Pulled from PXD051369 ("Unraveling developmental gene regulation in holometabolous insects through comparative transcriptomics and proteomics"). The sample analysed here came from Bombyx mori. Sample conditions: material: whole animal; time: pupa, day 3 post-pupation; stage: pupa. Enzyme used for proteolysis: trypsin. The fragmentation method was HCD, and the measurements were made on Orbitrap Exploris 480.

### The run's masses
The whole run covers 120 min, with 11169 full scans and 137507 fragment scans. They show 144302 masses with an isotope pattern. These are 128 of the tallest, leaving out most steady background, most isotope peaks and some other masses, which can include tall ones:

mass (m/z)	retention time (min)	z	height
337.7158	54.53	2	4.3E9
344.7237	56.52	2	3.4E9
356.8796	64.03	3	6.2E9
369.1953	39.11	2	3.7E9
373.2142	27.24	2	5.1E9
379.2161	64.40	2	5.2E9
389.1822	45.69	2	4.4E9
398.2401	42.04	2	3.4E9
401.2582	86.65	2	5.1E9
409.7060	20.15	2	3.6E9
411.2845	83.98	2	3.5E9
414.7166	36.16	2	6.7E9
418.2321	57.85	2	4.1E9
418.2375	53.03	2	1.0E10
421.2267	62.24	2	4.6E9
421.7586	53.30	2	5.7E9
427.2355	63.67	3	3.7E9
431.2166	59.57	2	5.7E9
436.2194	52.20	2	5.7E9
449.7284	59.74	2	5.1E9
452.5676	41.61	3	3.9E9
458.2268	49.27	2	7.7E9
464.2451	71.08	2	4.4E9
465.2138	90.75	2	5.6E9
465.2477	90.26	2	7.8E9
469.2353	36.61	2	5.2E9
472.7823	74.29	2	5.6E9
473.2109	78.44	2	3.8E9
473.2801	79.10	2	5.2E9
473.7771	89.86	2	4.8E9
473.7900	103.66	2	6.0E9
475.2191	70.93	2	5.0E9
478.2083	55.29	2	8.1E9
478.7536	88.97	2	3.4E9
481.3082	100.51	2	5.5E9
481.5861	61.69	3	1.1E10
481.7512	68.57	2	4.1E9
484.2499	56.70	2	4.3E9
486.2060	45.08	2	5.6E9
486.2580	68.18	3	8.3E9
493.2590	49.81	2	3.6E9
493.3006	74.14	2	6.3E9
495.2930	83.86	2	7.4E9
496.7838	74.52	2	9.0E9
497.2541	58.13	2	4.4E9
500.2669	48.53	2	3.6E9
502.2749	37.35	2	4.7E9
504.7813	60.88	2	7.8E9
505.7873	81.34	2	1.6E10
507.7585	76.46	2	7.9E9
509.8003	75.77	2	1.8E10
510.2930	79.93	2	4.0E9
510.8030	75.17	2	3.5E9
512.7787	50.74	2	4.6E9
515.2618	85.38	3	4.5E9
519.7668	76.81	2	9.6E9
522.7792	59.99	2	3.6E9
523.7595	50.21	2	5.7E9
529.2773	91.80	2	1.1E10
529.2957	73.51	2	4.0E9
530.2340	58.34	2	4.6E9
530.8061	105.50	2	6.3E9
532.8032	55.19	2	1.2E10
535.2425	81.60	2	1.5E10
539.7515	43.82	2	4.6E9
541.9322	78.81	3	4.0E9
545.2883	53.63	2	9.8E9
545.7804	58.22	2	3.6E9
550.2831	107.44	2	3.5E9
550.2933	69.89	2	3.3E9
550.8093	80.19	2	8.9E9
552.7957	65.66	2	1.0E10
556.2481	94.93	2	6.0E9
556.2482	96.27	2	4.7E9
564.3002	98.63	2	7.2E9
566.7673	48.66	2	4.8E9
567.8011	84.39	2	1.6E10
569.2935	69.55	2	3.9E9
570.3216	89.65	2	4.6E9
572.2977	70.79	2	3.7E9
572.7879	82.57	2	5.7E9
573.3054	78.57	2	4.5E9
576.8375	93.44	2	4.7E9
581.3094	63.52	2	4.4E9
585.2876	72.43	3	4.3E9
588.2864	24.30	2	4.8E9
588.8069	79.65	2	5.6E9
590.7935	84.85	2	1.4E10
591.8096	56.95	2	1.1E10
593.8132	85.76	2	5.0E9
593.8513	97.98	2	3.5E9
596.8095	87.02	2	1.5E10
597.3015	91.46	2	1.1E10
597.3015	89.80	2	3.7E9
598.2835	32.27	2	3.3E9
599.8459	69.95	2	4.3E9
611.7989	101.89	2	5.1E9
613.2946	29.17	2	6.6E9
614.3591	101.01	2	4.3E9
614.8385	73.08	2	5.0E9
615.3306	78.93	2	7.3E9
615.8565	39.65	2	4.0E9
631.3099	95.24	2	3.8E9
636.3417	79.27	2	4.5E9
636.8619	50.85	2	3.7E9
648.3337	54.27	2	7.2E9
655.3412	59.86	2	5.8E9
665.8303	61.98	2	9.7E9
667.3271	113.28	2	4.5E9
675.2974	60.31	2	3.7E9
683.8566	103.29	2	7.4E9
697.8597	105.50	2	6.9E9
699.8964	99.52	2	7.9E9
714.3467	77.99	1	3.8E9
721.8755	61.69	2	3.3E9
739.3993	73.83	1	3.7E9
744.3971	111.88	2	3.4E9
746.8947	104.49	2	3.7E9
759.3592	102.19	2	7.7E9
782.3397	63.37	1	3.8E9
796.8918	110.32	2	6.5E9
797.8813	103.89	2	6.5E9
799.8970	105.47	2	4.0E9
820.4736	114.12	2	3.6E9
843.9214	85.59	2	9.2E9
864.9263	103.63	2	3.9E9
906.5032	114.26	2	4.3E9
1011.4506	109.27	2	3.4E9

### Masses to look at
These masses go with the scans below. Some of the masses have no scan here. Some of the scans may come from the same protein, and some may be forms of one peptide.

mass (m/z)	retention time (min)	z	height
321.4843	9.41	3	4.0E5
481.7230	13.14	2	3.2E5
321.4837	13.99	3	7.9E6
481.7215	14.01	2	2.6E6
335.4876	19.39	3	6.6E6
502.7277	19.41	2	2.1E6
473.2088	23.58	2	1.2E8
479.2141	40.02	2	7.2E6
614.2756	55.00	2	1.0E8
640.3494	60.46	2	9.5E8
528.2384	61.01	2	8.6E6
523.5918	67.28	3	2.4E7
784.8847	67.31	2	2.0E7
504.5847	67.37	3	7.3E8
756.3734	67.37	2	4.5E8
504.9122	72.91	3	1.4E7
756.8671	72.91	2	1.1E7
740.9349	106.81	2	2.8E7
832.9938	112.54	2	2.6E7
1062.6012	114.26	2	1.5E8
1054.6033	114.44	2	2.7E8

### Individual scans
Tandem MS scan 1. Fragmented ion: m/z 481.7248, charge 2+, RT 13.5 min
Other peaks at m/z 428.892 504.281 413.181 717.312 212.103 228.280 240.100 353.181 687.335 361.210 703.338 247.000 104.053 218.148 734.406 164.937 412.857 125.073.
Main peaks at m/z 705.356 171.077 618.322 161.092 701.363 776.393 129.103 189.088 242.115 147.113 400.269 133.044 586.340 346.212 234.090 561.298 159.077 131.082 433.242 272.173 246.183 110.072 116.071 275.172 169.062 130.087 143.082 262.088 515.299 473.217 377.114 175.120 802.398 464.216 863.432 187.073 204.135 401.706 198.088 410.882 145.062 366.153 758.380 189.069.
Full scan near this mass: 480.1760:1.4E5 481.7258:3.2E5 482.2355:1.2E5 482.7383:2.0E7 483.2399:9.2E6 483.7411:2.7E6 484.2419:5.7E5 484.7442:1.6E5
First choice: C[Carbamidomethyl]TDADKPR (99%)
Matched peaks:
- 175.120: y1
- 272.173: y2
- 400.269: y3
- 515.299: y4
- 586.340: y5
- 701.363: y6
- 802.398: y7
- 401.706: y7^2+
- 262.088: b2
- 377.114: b3
- 133.044: a1
- 234.090: a2
- 473.217: parent-17^2+

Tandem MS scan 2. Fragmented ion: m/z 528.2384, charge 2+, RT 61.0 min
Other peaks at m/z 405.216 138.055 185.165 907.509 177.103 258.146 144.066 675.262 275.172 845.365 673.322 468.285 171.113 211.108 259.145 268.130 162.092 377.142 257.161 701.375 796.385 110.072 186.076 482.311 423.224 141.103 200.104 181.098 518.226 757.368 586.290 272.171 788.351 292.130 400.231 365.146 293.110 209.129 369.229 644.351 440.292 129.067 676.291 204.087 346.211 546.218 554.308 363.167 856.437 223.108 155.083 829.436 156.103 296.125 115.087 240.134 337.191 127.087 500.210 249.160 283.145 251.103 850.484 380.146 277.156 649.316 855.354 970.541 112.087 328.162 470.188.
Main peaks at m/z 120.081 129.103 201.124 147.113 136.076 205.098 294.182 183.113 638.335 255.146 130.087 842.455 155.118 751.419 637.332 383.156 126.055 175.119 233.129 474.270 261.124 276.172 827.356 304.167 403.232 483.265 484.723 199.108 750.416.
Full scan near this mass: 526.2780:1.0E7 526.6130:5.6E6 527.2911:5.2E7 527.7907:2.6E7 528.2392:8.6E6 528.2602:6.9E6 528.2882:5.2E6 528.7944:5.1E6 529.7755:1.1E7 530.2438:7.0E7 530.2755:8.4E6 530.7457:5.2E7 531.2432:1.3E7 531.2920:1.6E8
First choice: D[Dehydrated]IGDSYEFK (85%)
Matched peaks:
- 147.113: y1
- 294.182: y2
- 423.224: y3
- 586.290: y4
- 673.322: y5
- 788.351: y6
- 845.365: y7
- 211.108: b2
- 268.130: b3
- 383.156: b4
- 470.188: b5
- 129.103: y1-18
- 130.087: y1-17
- 276.172: y2-18
- 277.156: y2-17
- 405.216: y3-18
- 328.162: y5-18^2+
- 827.356: y7-18
- 365.146: b4-18
- 183.113: a2
- 240.134: a3
- 380.146: internal-SYE
- 120.081: imm. F
- 136.076: imm. Y

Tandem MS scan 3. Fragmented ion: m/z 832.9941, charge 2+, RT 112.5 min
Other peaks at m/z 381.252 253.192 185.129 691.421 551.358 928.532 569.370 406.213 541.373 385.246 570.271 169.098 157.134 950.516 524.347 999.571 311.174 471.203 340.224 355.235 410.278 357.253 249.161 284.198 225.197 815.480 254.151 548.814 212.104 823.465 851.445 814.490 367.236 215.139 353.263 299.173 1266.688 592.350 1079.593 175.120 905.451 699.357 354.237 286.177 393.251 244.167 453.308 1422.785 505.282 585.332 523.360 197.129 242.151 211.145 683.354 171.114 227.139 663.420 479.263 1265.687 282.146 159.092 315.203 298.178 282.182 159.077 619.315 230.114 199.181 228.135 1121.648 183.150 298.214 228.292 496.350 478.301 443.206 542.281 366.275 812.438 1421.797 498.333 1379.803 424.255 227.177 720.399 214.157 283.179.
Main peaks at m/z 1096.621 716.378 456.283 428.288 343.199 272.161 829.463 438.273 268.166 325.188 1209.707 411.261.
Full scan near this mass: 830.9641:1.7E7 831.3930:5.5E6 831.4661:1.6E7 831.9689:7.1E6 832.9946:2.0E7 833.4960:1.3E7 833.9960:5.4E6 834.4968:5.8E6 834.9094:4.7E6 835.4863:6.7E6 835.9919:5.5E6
First choice: ALTGLLPAVLPNVC[Carbamidomethyl]VK (99%)
Matched peaks:
- 406.213: y3
- 505.282: y4
- 716.378: y6
- 829.463: y7
- 928.532: y8
- 999.571: y9
- 1096.621: y10
- 548.814: y10^2+
- 1209.707: y11
- 1379.803: y13
- 185.129: b2
- 286.177: b3
- 343.199: b4
- 456.283: b5
- 569.370: b6
- 699.357: y6-17
- 812.438: y7-17
- 1079.593: y10-17
- 268.166: b3-18
- 325.188: b4-18
- 438.273: b5-18
- 551.358: b6-18
- 157.134: a2
- 315.203: a4
- 428.288: a5
- 541.373: a6
- 159.077: internal-TG
- 169.098: internal-PA
- 171.114: internal-GL
- 183.150: internal-LP-28
- 197.129: internal-LT-18
- 199.181: internal-LL-28
- 211.145: internal-LP
- 212.104: internal-PN
- 215.139: internal-LT
- 227.177: internal-LL
- 254.151: internal-LTG-18
- 272.161: internal-LTG
- 282.182: internal-LPA
- 284.198: internal-GLL
- 311.174: internal-PNV
- 381.252: internal-GLLP
- 385.246: internal-LTGL
- 424.255: internal-VLPN
- 471.203: internal-PNVC[Carbamidomethyl]
- 478.301: internal-PAVLP
- 570.271: internal-PNVC[Carbamidomethyl]V
- 592.350: internal-PAVLPN

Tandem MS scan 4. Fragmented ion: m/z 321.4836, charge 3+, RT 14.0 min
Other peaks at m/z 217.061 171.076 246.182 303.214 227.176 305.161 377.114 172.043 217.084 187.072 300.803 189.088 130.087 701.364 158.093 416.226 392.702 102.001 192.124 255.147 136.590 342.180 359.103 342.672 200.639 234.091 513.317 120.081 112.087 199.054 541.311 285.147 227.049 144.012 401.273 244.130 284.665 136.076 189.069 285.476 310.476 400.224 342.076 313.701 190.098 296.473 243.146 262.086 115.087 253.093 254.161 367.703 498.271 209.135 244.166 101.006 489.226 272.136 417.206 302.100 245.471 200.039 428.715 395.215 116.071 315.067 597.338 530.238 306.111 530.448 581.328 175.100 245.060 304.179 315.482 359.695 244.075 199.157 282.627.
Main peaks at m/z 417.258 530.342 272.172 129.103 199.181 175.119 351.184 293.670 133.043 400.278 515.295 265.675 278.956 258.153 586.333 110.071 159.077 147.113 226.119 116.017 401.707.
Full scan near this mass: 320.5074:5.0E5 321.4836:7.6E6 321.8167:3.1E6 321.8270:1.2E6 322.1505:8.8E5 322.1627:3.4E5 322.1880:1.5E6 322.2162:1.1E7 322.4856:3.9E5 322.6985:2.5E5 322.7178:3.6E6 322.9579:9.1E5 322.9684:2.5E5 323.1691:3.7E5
Same neutral mass as scan 1, at another charge. Recurring here: scan 1's b2, b3, y1, y2, y4, y5, y6 and y7^2+.
First choice: C[Carbamidomethyl]TDADKPR (99%)
Matched peaks:
- 175.119: y1
- 272.172: y2
- 136.590: y2^2+
- 200.639: y3^2+
- 515.295: y4
- 258.153: y4^2+
- 586.333: y5
- 293.670: y5^2+
- 701.364: y6
- 351.184: y6^2+
- 401.707: y7^2+
- 262.086: b2
- 377.114: b3
- 158.093: y1-17
- 254.161: y2-18
- 255.147: y2-17
- 192.124: y3-17^2+
- 498.271: y4-17
- 284.665: y5-18^2+
- 342.180: y6-18^2+
- 342.672: y6-17^2+
- 392.702: y7-18^2+
- 244.075: b2-18
- 359.103: b3-18
- 133.043: a1
- 234.091: a2
- 315.482: parent-18^3+
- 302.100: internal-DAD
- 112.087: imm. R-17

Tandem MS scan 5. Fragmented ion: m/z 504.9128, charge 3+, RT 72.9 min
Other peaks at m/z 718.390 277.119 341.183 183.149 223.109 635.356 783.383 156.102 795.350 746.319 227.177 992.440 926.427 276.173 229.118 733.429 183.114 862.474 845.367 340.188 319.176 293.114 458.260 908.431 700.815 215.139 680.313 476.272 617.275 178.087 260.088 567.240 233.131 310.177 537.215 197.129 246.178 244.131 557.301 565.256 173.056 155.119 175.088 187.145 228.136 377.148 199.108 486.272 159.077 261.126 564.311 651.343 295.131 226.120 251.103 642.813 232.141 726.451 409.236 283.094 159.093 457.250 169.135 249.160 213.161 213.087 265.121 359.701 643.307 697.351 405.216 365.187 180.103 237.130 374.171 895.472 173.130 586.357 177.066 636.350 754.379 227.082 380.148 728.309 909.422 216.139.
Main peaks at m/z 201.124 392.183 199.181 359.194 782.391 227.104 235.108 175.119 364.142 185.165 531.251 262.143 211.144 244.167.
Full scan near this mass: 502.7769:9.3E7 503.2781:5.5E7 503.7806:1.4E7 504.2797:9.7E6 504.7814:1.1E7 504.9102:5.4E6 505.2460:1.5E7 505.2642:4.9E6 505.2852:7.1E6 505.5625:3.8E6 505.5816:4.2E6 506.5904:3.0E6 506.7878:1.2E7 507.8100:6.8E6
First choice: DIGDSYEFKVPN[Deamidated]K (85%)
Matched peaks:
- 262.143: y2
- 359.194: y3
- 180.103: y3^2+
- 458.260: y4
- 586.357: y5
- 733.429: y6
- 862.474: y7
- 642.813: y11^2+
- 229.118: b2
- 244.131: y2-18
- 341.183: y3-18
- 201.124: a2
- 260.088: internal-GDS
- 380.148: internal-SYE
- 405.216: internal-EFK

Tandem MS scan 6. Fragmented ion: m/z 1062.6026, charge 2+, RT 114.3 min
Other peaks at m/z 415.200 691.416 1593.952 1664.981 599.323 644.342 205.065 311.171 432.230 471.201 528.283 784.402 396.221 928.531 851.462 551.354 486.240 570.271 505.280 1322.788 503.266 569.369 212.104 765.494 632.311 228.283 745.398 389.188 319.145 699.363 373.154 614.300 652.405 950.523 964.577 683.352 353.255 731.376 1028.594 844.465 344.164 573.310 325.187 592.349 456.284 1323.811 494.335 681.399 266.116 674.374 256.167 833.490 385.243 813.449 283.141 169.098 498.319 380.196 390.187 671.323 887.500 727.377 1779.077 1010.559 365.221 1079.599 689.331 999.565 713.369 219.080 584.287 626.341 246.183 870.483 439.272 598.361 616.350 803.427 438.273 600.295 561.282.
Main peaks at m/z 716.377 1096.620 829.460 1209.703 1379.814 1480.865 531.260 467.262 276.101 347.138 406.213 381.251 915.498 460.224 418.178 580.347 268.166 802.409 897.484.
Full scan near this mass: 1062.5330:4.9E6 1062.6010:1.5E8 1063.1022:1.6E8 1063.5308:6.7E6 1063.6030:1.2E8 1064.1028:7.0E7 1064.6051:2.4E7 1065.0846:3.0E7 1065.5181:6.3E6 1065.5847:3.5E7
Compared with scan 3, the neutral mass is about 459.22 Da heavier. Shared peaks include that scan's y4, y6, y7, y8, y9, y10, y11 and y13. Moved by the same mass: that scan's b2 to 644.342 (b7 here), b3 to 745.398 (b8 here), b4 to 802.409 (b9 here), b5 to 915.498 (b10 here).
First choice: GM[Oxidation]AALALTGLLPAVLPNVC[Carbamidomethyl]VK (99%)
Matched peaks:
- 246.183: y2
- 406.213: y3
- 505.280: y4
- 716.377: y6
- 829.460: y7
- 928.531: y8
- 999.565: y9
- 1096.620: y10
- 1209.703: y11
- 1322.788: y12
- 1379.814: y13
- 1480.865: y14
- 1593.952: y15
- 1664.981: y16
- 205.065: b2
- 276.101: b3
- 347.138: b4
- 460.224: b5
- 531.260: b6
- 644.342: b7
- 745.398: b8
- 802.409: b9
- 915.498: b10
- 389.188: y3-17
- 1079.599: y10-17
- 212.104: b3-64
- 283.141: b4-64
- 467.262: b6-64
- 580.347: b7-64
- 681.399: b8-64
- 727.377: b8-18
- 784.402: b9-18
- 897.484: b10-18
- 964.577: b11-64
- 319.145: a4
- 432.230: a5
- 503.266: a6
- 616.350: a7
- 887.500: a10
- 169.098: internal-PA
- 219.080: internal-M[Oxidation]A
- 256.167: internal-AAL
- 268.166: internal-PAV
- 311.171: internal-PNV
- 325.187: internal-LPN
- 381.251: internal-GLLP
- 385.243: internal-LTGL
- 471.201: internal-PNVC[Carbamidomethyl]
- 570.271: internal-PNVC[Carbamidomethyl]V
- 592.349: internal-PAVLPN

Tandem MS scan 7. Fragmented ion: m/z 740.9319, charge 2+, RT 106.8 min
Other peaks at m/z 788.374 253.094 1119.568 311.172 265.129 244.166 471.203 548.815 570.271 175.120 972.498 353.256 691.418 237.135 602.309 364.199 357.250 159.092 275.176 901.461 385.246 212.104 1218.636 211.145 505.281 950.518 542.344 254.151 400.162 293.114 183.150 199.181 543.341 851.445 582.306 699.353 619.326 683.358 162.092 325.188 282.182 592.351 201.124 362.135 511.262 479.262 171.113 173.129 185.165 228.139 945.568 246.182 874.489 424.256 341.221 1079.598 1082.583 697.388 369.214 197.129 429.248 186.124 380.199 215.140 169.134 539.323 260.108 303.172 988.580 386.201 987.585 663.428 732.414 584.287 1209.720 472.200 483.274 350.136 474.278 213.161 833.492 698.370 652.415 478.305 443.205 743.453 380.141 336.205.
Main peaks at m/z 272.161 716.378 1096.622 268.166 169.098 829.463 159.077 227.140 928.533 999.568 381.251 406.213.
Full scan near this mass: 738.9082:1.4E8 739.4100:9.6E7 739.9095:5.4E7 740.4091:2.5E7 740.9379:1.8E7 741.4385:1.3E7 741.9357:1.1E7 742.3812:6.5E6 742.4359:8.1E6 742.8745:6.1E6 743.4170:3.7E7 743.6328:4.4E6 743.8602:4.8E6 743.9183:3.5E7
Relative to scan 3, the neutral mass is about 184.12 Da lighter. Shared peaks include that scan's y3, y4, y6, y7, y8, y9, y10 and y10^2+. Moved by the same mass: scan 3's b4 to 159.077 (b2 here), b5 to 272.161 (b3 here), b6 to 385.246 (b4 here).
First choice: TGLLPAVLPNVC[Carbamidomethyl]VK (99%)
Matched peaks:
- 246.182: y2
- 406.213: y3
- 505.281: y4
- 619.326: y5
- 716.378: y6
- 829.463: y7
- 928.533: y8
- 999.568: y9
- 1096.622: y10
- 548.815: y10^2+
- 159.077: b2
- 272.161: b3
- 385.246: b4
- 699.353: y6-17
- 1079.598: y10-17
- 254.151: b3-18
- 244.166: a3
- 357.250: a4
- 732.414: parent-17^2+
- 169.098: internal-PA
- 171.113: internal-GL
- 183.150: internal-LP-28
- 185.165: internal-VL-28
- 211.145: internal-LP
- 212.104: internal-PN
- 213.161: internal-VL
- 260.108: internal-VC[Carbamidomethyl]
- 268.166: internal-PAV
- 282.182: internal-LPA
- 311.172: internal-PNV
- 325.188: internal-LPN
- 381.251: internal-GLLP
- 424.256: internal-VLPN
- 471.203: internal-PNVC[Carbamidomethyl]
- 478.305: internal-PAVLP
- 570.271: internal-PNVC[Carbamidomethyl]V
- 592.351: internal-PAVLPN

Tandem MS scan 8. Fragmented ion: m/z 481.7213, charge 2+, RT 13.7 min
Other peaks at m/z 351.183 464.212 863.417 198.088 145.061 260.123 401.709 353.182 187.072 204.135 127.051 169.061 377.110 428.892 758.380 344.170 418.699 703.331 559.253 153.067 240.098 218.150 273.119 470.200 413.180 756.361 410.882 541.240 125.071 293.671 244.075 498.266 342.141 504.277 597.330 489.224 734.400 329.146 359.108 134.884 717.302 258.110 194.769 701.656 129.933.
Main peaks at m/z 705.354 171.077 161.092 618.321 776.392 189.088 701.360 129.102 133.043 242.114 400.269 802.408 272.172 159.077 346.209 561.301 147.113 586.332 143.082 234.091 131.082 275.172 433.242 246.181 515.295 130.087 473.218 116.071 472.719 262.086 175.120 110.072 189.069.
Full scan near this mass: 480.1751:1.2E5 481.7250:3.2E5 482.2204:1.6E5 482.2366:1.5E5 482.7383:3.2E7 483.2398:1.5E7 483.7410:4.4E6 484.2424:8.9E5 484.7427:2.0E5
Same neutral mass as scan 4, at another charge and at about the same time. Recurring here: scan 4's y1, y2, y4, y5, y5^2+, y6, y6^2+ and y7^2+.
First choice: C[Carbamidomethyl]TDADKPR (99%)
Matched peaks:
- 175.120: y1
- 272.172: y2
- 400.269: y3
- 515.295: y4
- 586.332: y5
- 293.671: y5^2+
- 701.360: y6
- 351.183: y6^2+
- 802.408: y7
- 401.709: y7^2+
- 262.086: b2
- 377.110: b3
- 498.266: y4-17
- 244.075: b2-18
- 359.108: b3-18
- 133.043: a1
- 234.091: a2
- 472.719: parent-18^2+
- 473.218: parent-18^2+ isotope

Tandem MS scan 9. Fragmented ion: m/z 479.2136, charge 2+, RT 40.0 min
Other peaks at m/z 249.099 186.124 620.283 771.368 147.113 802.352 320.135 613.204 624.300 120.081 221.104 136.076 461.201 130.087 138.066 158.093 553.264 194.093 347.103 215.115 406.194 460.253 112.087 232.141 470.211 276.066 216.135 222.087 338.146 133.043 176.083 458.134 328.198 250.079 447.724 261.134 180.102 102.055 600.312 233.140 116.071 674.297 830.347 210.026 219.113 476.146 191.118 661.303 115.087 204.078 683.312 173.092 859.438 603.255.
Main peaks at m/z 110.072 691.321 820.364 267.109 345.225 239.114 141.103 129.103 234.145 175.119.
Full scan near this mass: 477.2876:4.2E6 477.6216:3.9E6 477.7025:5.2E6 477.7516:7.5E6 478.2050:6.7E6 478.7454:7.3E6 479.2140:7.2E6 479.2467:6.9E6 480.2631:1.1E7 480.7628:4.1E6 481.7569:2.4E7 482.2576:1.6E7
First choice: HEAC[Carbamidomethyl]DLGR (99%)
Matched peaks:
- 175.119: y1
- 232.141: y2
- 345.225: y3
- 460.253: y4
- 620.283: y5
- 691.321: y6
- 820.364: y7
- 267.109: b2
- 338.146: b3
- 613.204: b5
- 158.093: y1-17
- 215.115: y2-17
- 328.198: y3-17
- 603.255: y5-17
- 674.297: y6-17
- 802.352: y7-18
- 249.099: b2-18
- 320.135: b3-18
- 239.114: a2
- 470.211: parent-18^2+
- 276.066: internal-C[Carbamidomethyl]D
- 347.103: internal-AC[Carbamidomethyl]D
- 476.146: internal-EAC[Carbamidomethyl]D
- 102.055: imm. E
- 110.072: imm. H
- 112.087: imm. R-17
- 133.043: imm. C(cam)

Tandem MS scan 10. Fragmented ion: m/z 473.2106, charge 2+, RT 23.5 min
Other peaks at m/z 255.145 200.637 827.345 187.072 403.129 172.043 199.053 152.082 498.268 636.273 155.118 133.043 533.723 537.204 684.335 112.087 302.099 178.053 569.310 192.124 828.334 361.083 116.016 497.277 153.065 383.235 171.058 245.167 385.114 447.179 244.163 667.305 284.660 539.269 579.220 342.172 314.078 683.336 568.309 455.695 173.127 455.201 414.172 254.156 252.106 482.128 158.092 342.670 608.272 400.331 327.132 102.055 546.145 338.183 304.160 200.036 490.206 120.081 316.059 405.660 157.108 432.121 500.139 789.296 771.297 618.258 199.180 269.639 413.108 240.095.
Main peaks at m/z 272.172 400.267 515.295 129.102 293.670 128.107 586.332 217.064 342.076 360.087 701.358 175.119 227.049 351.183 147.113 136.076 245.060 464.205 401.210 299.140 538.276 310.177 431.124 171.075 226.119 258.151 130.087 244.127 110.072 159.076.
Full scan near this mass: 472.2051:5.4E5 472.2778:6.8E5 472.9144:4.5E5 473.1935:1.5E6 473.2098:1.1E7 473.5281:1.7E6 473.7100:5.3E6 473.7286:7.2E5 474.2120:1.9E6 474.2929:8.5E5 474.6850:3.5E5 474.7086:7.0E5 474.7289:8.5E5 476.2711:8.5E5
Compared with scan 8, the neutral mass is about 17.02 Da lighter. Recurring here: that scan's y1, y2, y3, y4, y5, y5^2+, y6 and y6^2+. Shifted by that mass: that scan's b2 to 245.060, b3 to 360.087.
First choice: C[Pyro-carbamidomethyl]TDADKPR (75%)
Matched peaks:
- 175.119: y1
- 272.172: y2
- 400.267: y3
- 515.295: y4
- 258.151: y4^2+
- 586.332: y5
- 293.670: y5^2+
- 701.358: y6
- 351.183: y6^2+
- 245.060: b2
- 360.087: b3
- 431.124: b4
- 771.297: b7
- 157.108: y1-18
- 158.092: y1-17
- 255.145: y2-17
- 498.268: y4-17
- 569.310: y5-17
- 684.335: y6-17
- 342.670: y6-17^2+
- 227.049: b2-18
- 342.076: b3-18
- 116.016: a1
- 217.064: a2
- 403.129: a4
- 464.205: parent-18^2+
- 159.076: internal-DA-28
- 187.072: internal-DA
- 244.127: internal-DK
- 302.099: internal-DAD
- 112.087: imm. R-17

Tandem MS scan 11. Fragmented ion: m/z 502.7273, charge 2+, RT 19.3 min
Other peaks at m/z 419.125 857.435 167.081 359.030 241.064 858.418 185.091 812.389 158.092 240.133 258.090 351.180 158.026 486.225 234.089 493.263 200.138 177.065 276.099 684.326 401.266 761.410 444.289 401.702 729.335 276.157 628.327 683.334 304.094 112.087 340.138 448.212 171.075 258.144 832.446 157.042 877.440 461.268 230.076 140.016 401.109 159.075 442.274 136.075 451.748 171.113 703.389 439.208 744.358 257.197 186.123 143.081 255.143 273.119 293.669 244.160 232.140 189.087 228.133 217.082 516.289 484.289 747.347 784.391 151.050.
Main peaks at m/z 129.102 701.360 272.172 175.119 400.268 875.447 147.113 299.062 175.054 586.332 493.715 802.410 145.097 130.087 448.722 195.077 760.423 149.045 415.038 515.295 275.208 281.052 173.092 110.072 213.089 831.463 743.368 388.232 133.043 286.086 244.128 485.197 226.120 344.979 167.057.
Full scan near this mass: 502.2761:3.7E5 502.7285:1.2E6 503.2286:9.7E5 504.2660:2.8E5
Relative to scan 1, this peptide measures about 42.00 Da heavier. Shared peaks include that scan's y1, y2, y3, y4, y5, y6, y7 and y7^2+. Shifted by that mass: scan 1's b2 to 304.094, b3 to 419.125.
First choice: [Acetyl]-C[Carbamidomethyl]TDADKPR (90%)
Matched peaks:
- 175.119: y1
- 272.172: y2
- 400.268: y3
- 515.295: y4
- 586.332: y5
- 293.669: y5^2+
- 701.360: y6
- 351.180: y6^2+
- 802.410: y7
- 401.702: y7^2+
- 304.094: b2
- 419.125: b3
- 158.092: y1-17
- 255.143: y2-17
- 684.326: y6-17
- 784.391: y7-18
- 286.086: b2-18
- 401.109: b3-18
- 175.054: a1
- 276.099: a2
- 112.087: imm. R-17
- 133.043: imm. C(cam)

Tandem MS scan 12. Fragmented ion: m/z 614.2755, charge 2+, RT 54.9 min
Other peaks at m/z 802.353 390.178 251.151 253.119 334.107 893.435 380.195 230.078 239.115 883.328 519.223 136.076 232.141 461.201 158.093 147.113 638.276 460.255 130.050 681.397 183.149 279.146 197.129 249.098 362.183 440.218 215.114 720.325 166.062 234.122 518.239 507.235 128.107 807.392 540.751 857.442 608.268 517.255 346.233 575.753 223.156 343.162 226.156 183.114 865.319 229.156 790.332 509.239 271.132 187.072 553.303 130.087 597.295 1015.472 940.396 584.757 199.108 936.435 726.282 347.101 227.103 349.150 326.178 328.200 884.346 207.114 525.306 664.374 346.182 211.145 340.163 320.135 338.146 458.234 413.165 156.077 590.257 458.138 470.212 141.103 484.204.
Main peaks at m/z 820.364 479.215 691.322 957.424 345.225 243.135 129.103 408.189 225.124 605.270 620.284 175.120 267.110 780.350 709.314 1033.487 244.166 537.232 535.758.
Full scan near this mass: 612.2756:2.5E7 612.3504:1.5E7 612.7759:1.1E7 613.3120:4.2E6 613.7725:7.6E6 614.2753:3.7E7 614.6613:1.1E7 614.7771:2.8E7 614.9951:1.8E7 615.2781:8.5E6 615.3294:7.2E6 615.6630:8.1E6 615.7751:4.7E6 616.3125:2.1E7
Compared with scan 9, the neutral mass is about 270.12 Da heavier. The peaks in common include that scan's y1, y2, y3, y4, y5, y6 and y7. Shifted by that mass: that scan's b2 to 537.232 (b4 here), b3 to 608.268 (b5 here), b5 to 883.328 (b7 here).
First choice: [Acetyl]-DLHEAC[Carbamidomethyl]DLGR (90%)
Matched peaks:
- 175.120: y1
- 232.141: y2
- 345.225: y3
- 460.255: y4
- 620.284: y5
- 691.322: y6
- 820.364: y7
- 957.424: y8
- 479.215: y8^2+
- 535.758: y9^2+
- 271.132: b2
- 408.189: b3
- 537.232: b4
- 608.268: b5
- 883.328: b7
- 158.093: y1-17
- 215.114: y2-17
- 328.200: y3-17
- 802.353: y7-18
- 940.396: y8-17
- 470.212: y8-18^2+
- 253.119: b2-18
- 390.178: b3-18
- 519.223: b4-18
- 590.257: b5-18
- 865.319: b7-18
- 130.050: a1
- 243.135: a2
- 380.195: a3
- 509.239: a4
- 605.270: parent-18^2+
- 223.156: internal-LH-28
- 239.115: internal-HE-28
- 249.098: internal-HE-18
- 251.151: internal-LH
- 267.110: internal-HE
- 320.135: internal-HEA-18
- 338.146: internal-HEA
- 347.101: internal-AC[Carbamidomethyl]D

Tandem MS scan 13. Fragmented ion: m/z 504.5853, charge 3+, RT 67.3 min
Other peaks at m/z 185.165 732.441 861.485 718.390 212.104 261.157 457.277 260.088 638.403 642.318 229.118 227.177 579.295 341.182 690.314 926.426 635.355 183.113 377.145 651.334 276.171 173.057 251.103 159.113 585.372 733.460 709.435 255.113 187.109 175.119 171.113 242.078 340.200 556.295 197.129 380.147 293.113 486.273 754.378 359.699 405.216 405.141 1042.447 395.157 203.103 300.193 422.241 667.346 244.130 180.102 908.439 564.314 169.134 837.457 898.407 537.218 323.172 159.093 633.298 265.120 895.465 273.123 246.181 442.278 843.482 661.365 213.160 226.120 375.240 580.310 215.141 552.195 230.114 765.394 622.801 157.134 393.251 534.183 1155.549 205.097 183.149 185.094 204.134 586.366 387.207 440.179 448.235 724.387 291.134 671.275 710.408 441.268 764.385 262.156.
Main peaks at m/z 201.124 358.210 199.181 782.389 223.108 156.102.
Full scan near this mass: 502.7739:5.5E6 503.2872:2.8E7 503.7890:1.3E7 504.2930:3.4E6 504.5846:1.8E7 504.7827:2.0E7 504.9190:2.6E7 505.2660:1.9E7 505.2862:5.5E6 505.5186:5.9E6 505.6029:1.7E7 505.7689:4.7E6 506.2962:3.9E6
Compared with scan 5, this peptide measures about 0.98 Da lighter. Shared peaks include that scan's b2. Moved by the same mass: scan 5's y2 to 261.157, y3 to 358.210, y4 to 457.277, y5 to 585.372, y6 to 732.441.
First choice: DIGDSYEFKVPNK (99%)
Matched peaks:
- 261.157: y2
- 358.210: y3
- 457.277: y4
- 585.372: y5
- 732.441: y6
- 861.485: y7
- 556.295: y9^2+
- 642.318: y11^2+
- 229.118: b2
- 244.130: y2-17
- 340.200: y3-18
- 341.182: y3-17
- 843.482: y7-18
- 422.241: y7-18^2+
- 201.124: a2
- 169.134: internal-VP-28
- 171.113: internal-IG
- 173.057: internal-GD
- 197.129: internal-VP
- 212.104: internal-PN
- 223.108: internal-SY-28
- 242.078: internal-GDS-18
- 251.103: internal-SY
- 260.088: internal-GDS
- 265.120: internal-YE-28
- 276.171: internal-FK
- 293.113: internal-YE
- 375.240: internal-FKV
- 380.147: internal-SYE
- 405.216: internal-EFK
- 440.179: internal-YEF

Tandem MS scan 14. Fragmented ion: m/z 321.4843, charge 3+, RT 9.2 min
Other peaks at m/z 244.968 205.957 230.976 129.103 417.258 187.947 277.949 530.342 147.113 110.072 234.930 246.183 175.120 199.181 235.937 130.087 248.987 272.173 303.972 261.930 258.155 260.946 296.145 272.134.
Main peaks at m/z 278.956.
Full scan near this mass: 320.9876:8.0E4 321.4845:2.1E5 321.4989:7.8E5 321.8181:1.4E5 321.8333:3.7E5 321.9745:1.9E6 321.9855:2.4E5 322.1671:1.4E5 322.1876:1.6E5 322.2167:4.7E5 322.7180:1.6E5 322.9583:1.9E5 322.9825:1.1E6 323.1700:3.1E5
The same precursor as scan 4, but 5 min earlier. The peaks in common include that scan's y1, y2 and y4^2+.
First choice: C[Carbamidomethyl]TDADKPR (90%)
Matched peaks:
- 175.120: y1
- 272.173: y2
- 258.155: y4^2+

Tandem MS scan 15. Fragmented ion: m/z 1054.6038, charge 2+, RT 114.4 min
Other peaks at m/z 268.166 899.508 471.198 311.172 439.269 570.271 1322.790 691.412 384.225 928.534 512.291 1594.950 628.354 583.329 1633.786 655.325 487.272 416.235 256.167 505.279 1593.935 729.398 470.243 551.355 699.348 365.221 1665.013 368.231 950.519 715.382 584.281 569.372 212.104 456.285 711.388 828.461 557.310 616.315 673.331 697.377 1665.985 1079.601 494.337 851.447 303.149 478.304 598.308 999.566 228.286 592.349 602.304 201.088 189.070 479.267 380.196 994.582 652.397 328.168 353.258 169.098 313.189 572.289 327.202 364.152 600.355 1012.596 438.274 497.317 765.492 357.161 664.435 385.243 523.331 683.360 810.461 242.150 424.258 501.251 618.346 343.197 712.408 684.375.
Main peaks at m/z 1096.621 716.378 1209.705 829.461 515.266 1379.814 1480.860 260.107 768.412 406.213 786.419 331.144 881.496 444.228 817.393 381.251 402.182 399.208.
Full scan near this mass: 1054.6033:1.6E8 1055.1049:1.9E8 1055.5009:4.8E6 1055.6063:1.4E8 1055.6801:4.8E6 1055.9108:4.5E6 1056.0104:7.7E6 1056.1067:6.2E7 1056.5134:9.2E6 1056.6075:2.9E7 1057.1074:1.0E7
Compared with scan 6, the neutral mass is about 16.00 Da lighter. Shared peaks include that scan's y8, y9, y10, y11, y12, y13, y14 and y15. Moved by the same mass: scan 6's b2 to 189.070, b3 to 260.107, b4 to 331.144, b5 to 444.228, b6 to 515.266.
First choice: GMAALALTGLLPAVLPNVC[Carbamidomethyl]VK (99%)
Matched peaks:
- 406.213: y3
- 505.279: y4
- 716.378: y6
- 829.461: y7
- 928.534: y8
- 999.566: y9
- 1096.621: y10
- 1209.705: y11
- 1322.790: y12
- 1379.814: y13
- 1480.860: y14
- 1593.935: y15
- 189.070: b2
- 260.107: b3
- 331.144: b4
- 444.228: b5
- 515.266: b6
- 628.354: b7
- 729.398: b8
- 786.419: b9
- 899.508: b10
- 1012.596: b11
- 487.272: y4-18
- 602.304: y5-17
- 699.348: y6-17
- 1079.601: y10-17
- 711.388: b8-18
- 768.412: b9-18
- 881.496: b10-18
- 994.582: b11-18
- 303.149: a4
- 416.235: a5
- 600.355: a7
- 169.098: internal-PA
- 212.104: internal-PN
- 256.167: internal-AAL
- 268.166: internal-PAV
- 311.172: internal-PNV
- 327.202: internal-AALA
- 343.197: internal-ALTG
- 381.251: internal-GLLP
- 385.243: internal-LTGL
- 424.258: internal-VLPN
- 478.304: internal-PAVLP
- 570.271: internal-PNVC[Carbamidomethyl]V
- 592.349: internal-PAVLPN
- 1594.950: y15 isotope

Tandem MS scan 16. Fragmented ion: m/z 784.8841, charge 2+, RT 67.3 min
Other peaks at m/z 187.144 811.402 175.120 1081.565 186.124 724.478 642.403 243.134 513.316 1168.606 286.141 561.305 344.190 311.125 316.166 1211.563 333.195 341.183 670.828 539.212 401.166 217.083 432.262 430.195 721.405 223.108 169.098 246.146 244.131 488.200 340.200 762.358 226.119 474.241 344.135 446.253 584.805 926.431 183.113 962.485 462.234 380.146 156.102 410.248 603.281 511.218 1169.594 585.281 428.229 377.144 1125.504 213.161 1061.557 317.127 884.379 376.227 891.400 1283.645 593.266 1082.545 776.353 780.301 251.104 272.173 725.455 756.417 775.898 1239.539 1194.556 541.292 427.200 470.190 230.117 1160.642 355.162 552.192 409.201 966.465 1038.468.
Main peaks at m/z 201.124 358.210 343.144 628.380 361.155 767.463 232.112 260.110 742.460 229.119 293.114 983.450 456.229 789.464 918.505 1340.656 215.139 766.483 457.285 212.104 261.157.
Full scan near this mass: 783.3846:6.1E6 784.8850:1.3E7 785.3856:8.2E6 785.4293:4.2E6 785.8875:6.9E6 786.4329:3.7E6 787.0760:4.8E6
Against scan 13, this peptide measures about 57.02 Da heavier. The peaks in common include scan 13's b2, y2, y3 and y4. Shifted by that mass, divided by the ion's charge: scan 13's y5 to 642.403, y6 to 789.464, y7 to 918.505, y9^2+ to 584.805, y11^2+ to 670.828.
First choice: DIGDSYEFK[Carbamidomethyl]VPNK (90%)
Matched peaks:
- 261.157: y2
- 358.210: y3
- 457.285: y4
- 642.403: y5
- 789.464: y6
- 918.505: y7
- 1081.565: y8
- 541.292: y8^2+
- 1168.606: y9
- 584.805: y9^2+
- 1283.645: y10
- 1340.656: y11
- 670.828: y11^2+
- 229.119: b2
- 286.141: b3
- 401.166: b4
- 488.200: b5
- 780.301: b7
- 1211.563: b10
- 244.131: y2-17
- 340.200: y3-18
- 341.183: y3-17
- 470.190: b5-18
- 201.124: a2
- 380.146: internal-SYE
- 432.262: internal-FK[Carbamidomethyl]V
- 462.234: internal-EFK[Carbamidomethyl]
- 561.305: internal-EFK[Carbamidomethyl]V

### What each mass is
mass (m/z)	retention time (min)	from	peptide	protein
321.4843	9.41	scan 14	C[Carbamidomethyl]TDADKPR	Apolipophorins (A0A8R2AHC4)
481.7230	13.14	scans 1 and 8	C[Carbamidomethyl]TDADKPR	Apolipophorins (A0A8R2AHC4)
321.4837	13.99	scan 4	C[Carbamidomethyl]TDADKPR	Apolipophorins (A0A8R2AHC4)
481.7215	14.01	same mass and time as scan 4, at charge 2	C[Carbamidomethyl]TDADKPR	Apolipophorins (A0A8R2AHC4)
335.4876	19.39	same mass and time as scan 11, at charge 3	[Acetyl]-C[Carbamidomethyl]TDADKPR	Apolipophorins (A0A8R2AHC4)
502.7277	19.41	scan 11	[Acetyl]-C[Carbamidomethyl]TDADKPR	Apolipophorins (A0A8R2AHC4)
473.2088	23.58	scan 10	C[Pyro-carbamidomethyl]TDADKPR (uncertain)	Apolipophorins (A0A8R2AHC4), if the peptide is right
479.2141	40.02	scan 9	HEAC[Carbamidomethyl]DLGR	Apolipophorins (A0A8R2AHC4)
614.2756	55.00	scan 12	[Acetyl]-DLHEAC[Carbamidomethyl]DLGR	Apolipophorins (A0A8R2AHC4)
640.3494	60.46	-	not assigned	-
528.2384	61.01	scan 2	D[Dehydrated]IGDSYEFK	Apolipophorins (A0A8R2AHC4)
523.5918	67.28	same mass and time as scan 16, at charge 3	DIGDSYEFK[Carbamidomethyl]VPNK	Apolipophorins (A0A8R2AHC4)
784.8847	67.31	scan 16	DIGDSYEFK[Carbamidomethyl]VPNK	Apolipophorins (A0A8R2AHC4)
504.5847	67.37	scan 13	DIGDSYEFKVPNK	Apolipophorins (A0A8R2AHC4)
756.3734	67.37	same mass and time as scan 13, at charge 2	DIGDSYEFKVPNK	Apolipophorins (A0A8R2AHC4)
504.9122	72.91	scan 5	DIGDSYEFKVPN[Deamidated]K	Apolipophorins (A0A8R2AHC4)
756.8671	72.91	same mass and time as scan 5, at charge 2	DIGDSYEFKVPN[Deamidated]K	Apolipophorins (A0A8R2AHC4)
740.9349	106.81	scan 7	TGLLPAVLPNVC[Carbamidomethyl]VK	Apolipophorins (A0A8R2AHC4)
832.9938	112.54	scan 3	ALTGLLPAVLPNVC[Carbamidomethyl]VK	Apolipophorins (A0A8R2AHC4)
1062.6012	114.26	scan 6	GM[Oxidation]AALALTGLLPAVLPNVC[Carbamidomethyl]VK	Apolipophorins (A0A8R2AHC4)
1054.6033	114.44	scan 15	GMAALALTGLLPAVLPNVC[Carbamidomethyl]VK	Apolipophorins (A0A8R2AHC4)

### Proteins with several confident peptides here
- Scans 1, 2, 3, 4, 5, 6, 7, 8, 9, 11, 12, 13, 14, 15 and 16: 8 peptides of Apolipophorins (A0A8R2AHC4). These scans cover residues 2969-3020 of its 3317 residues. Scan 10 may belong here too.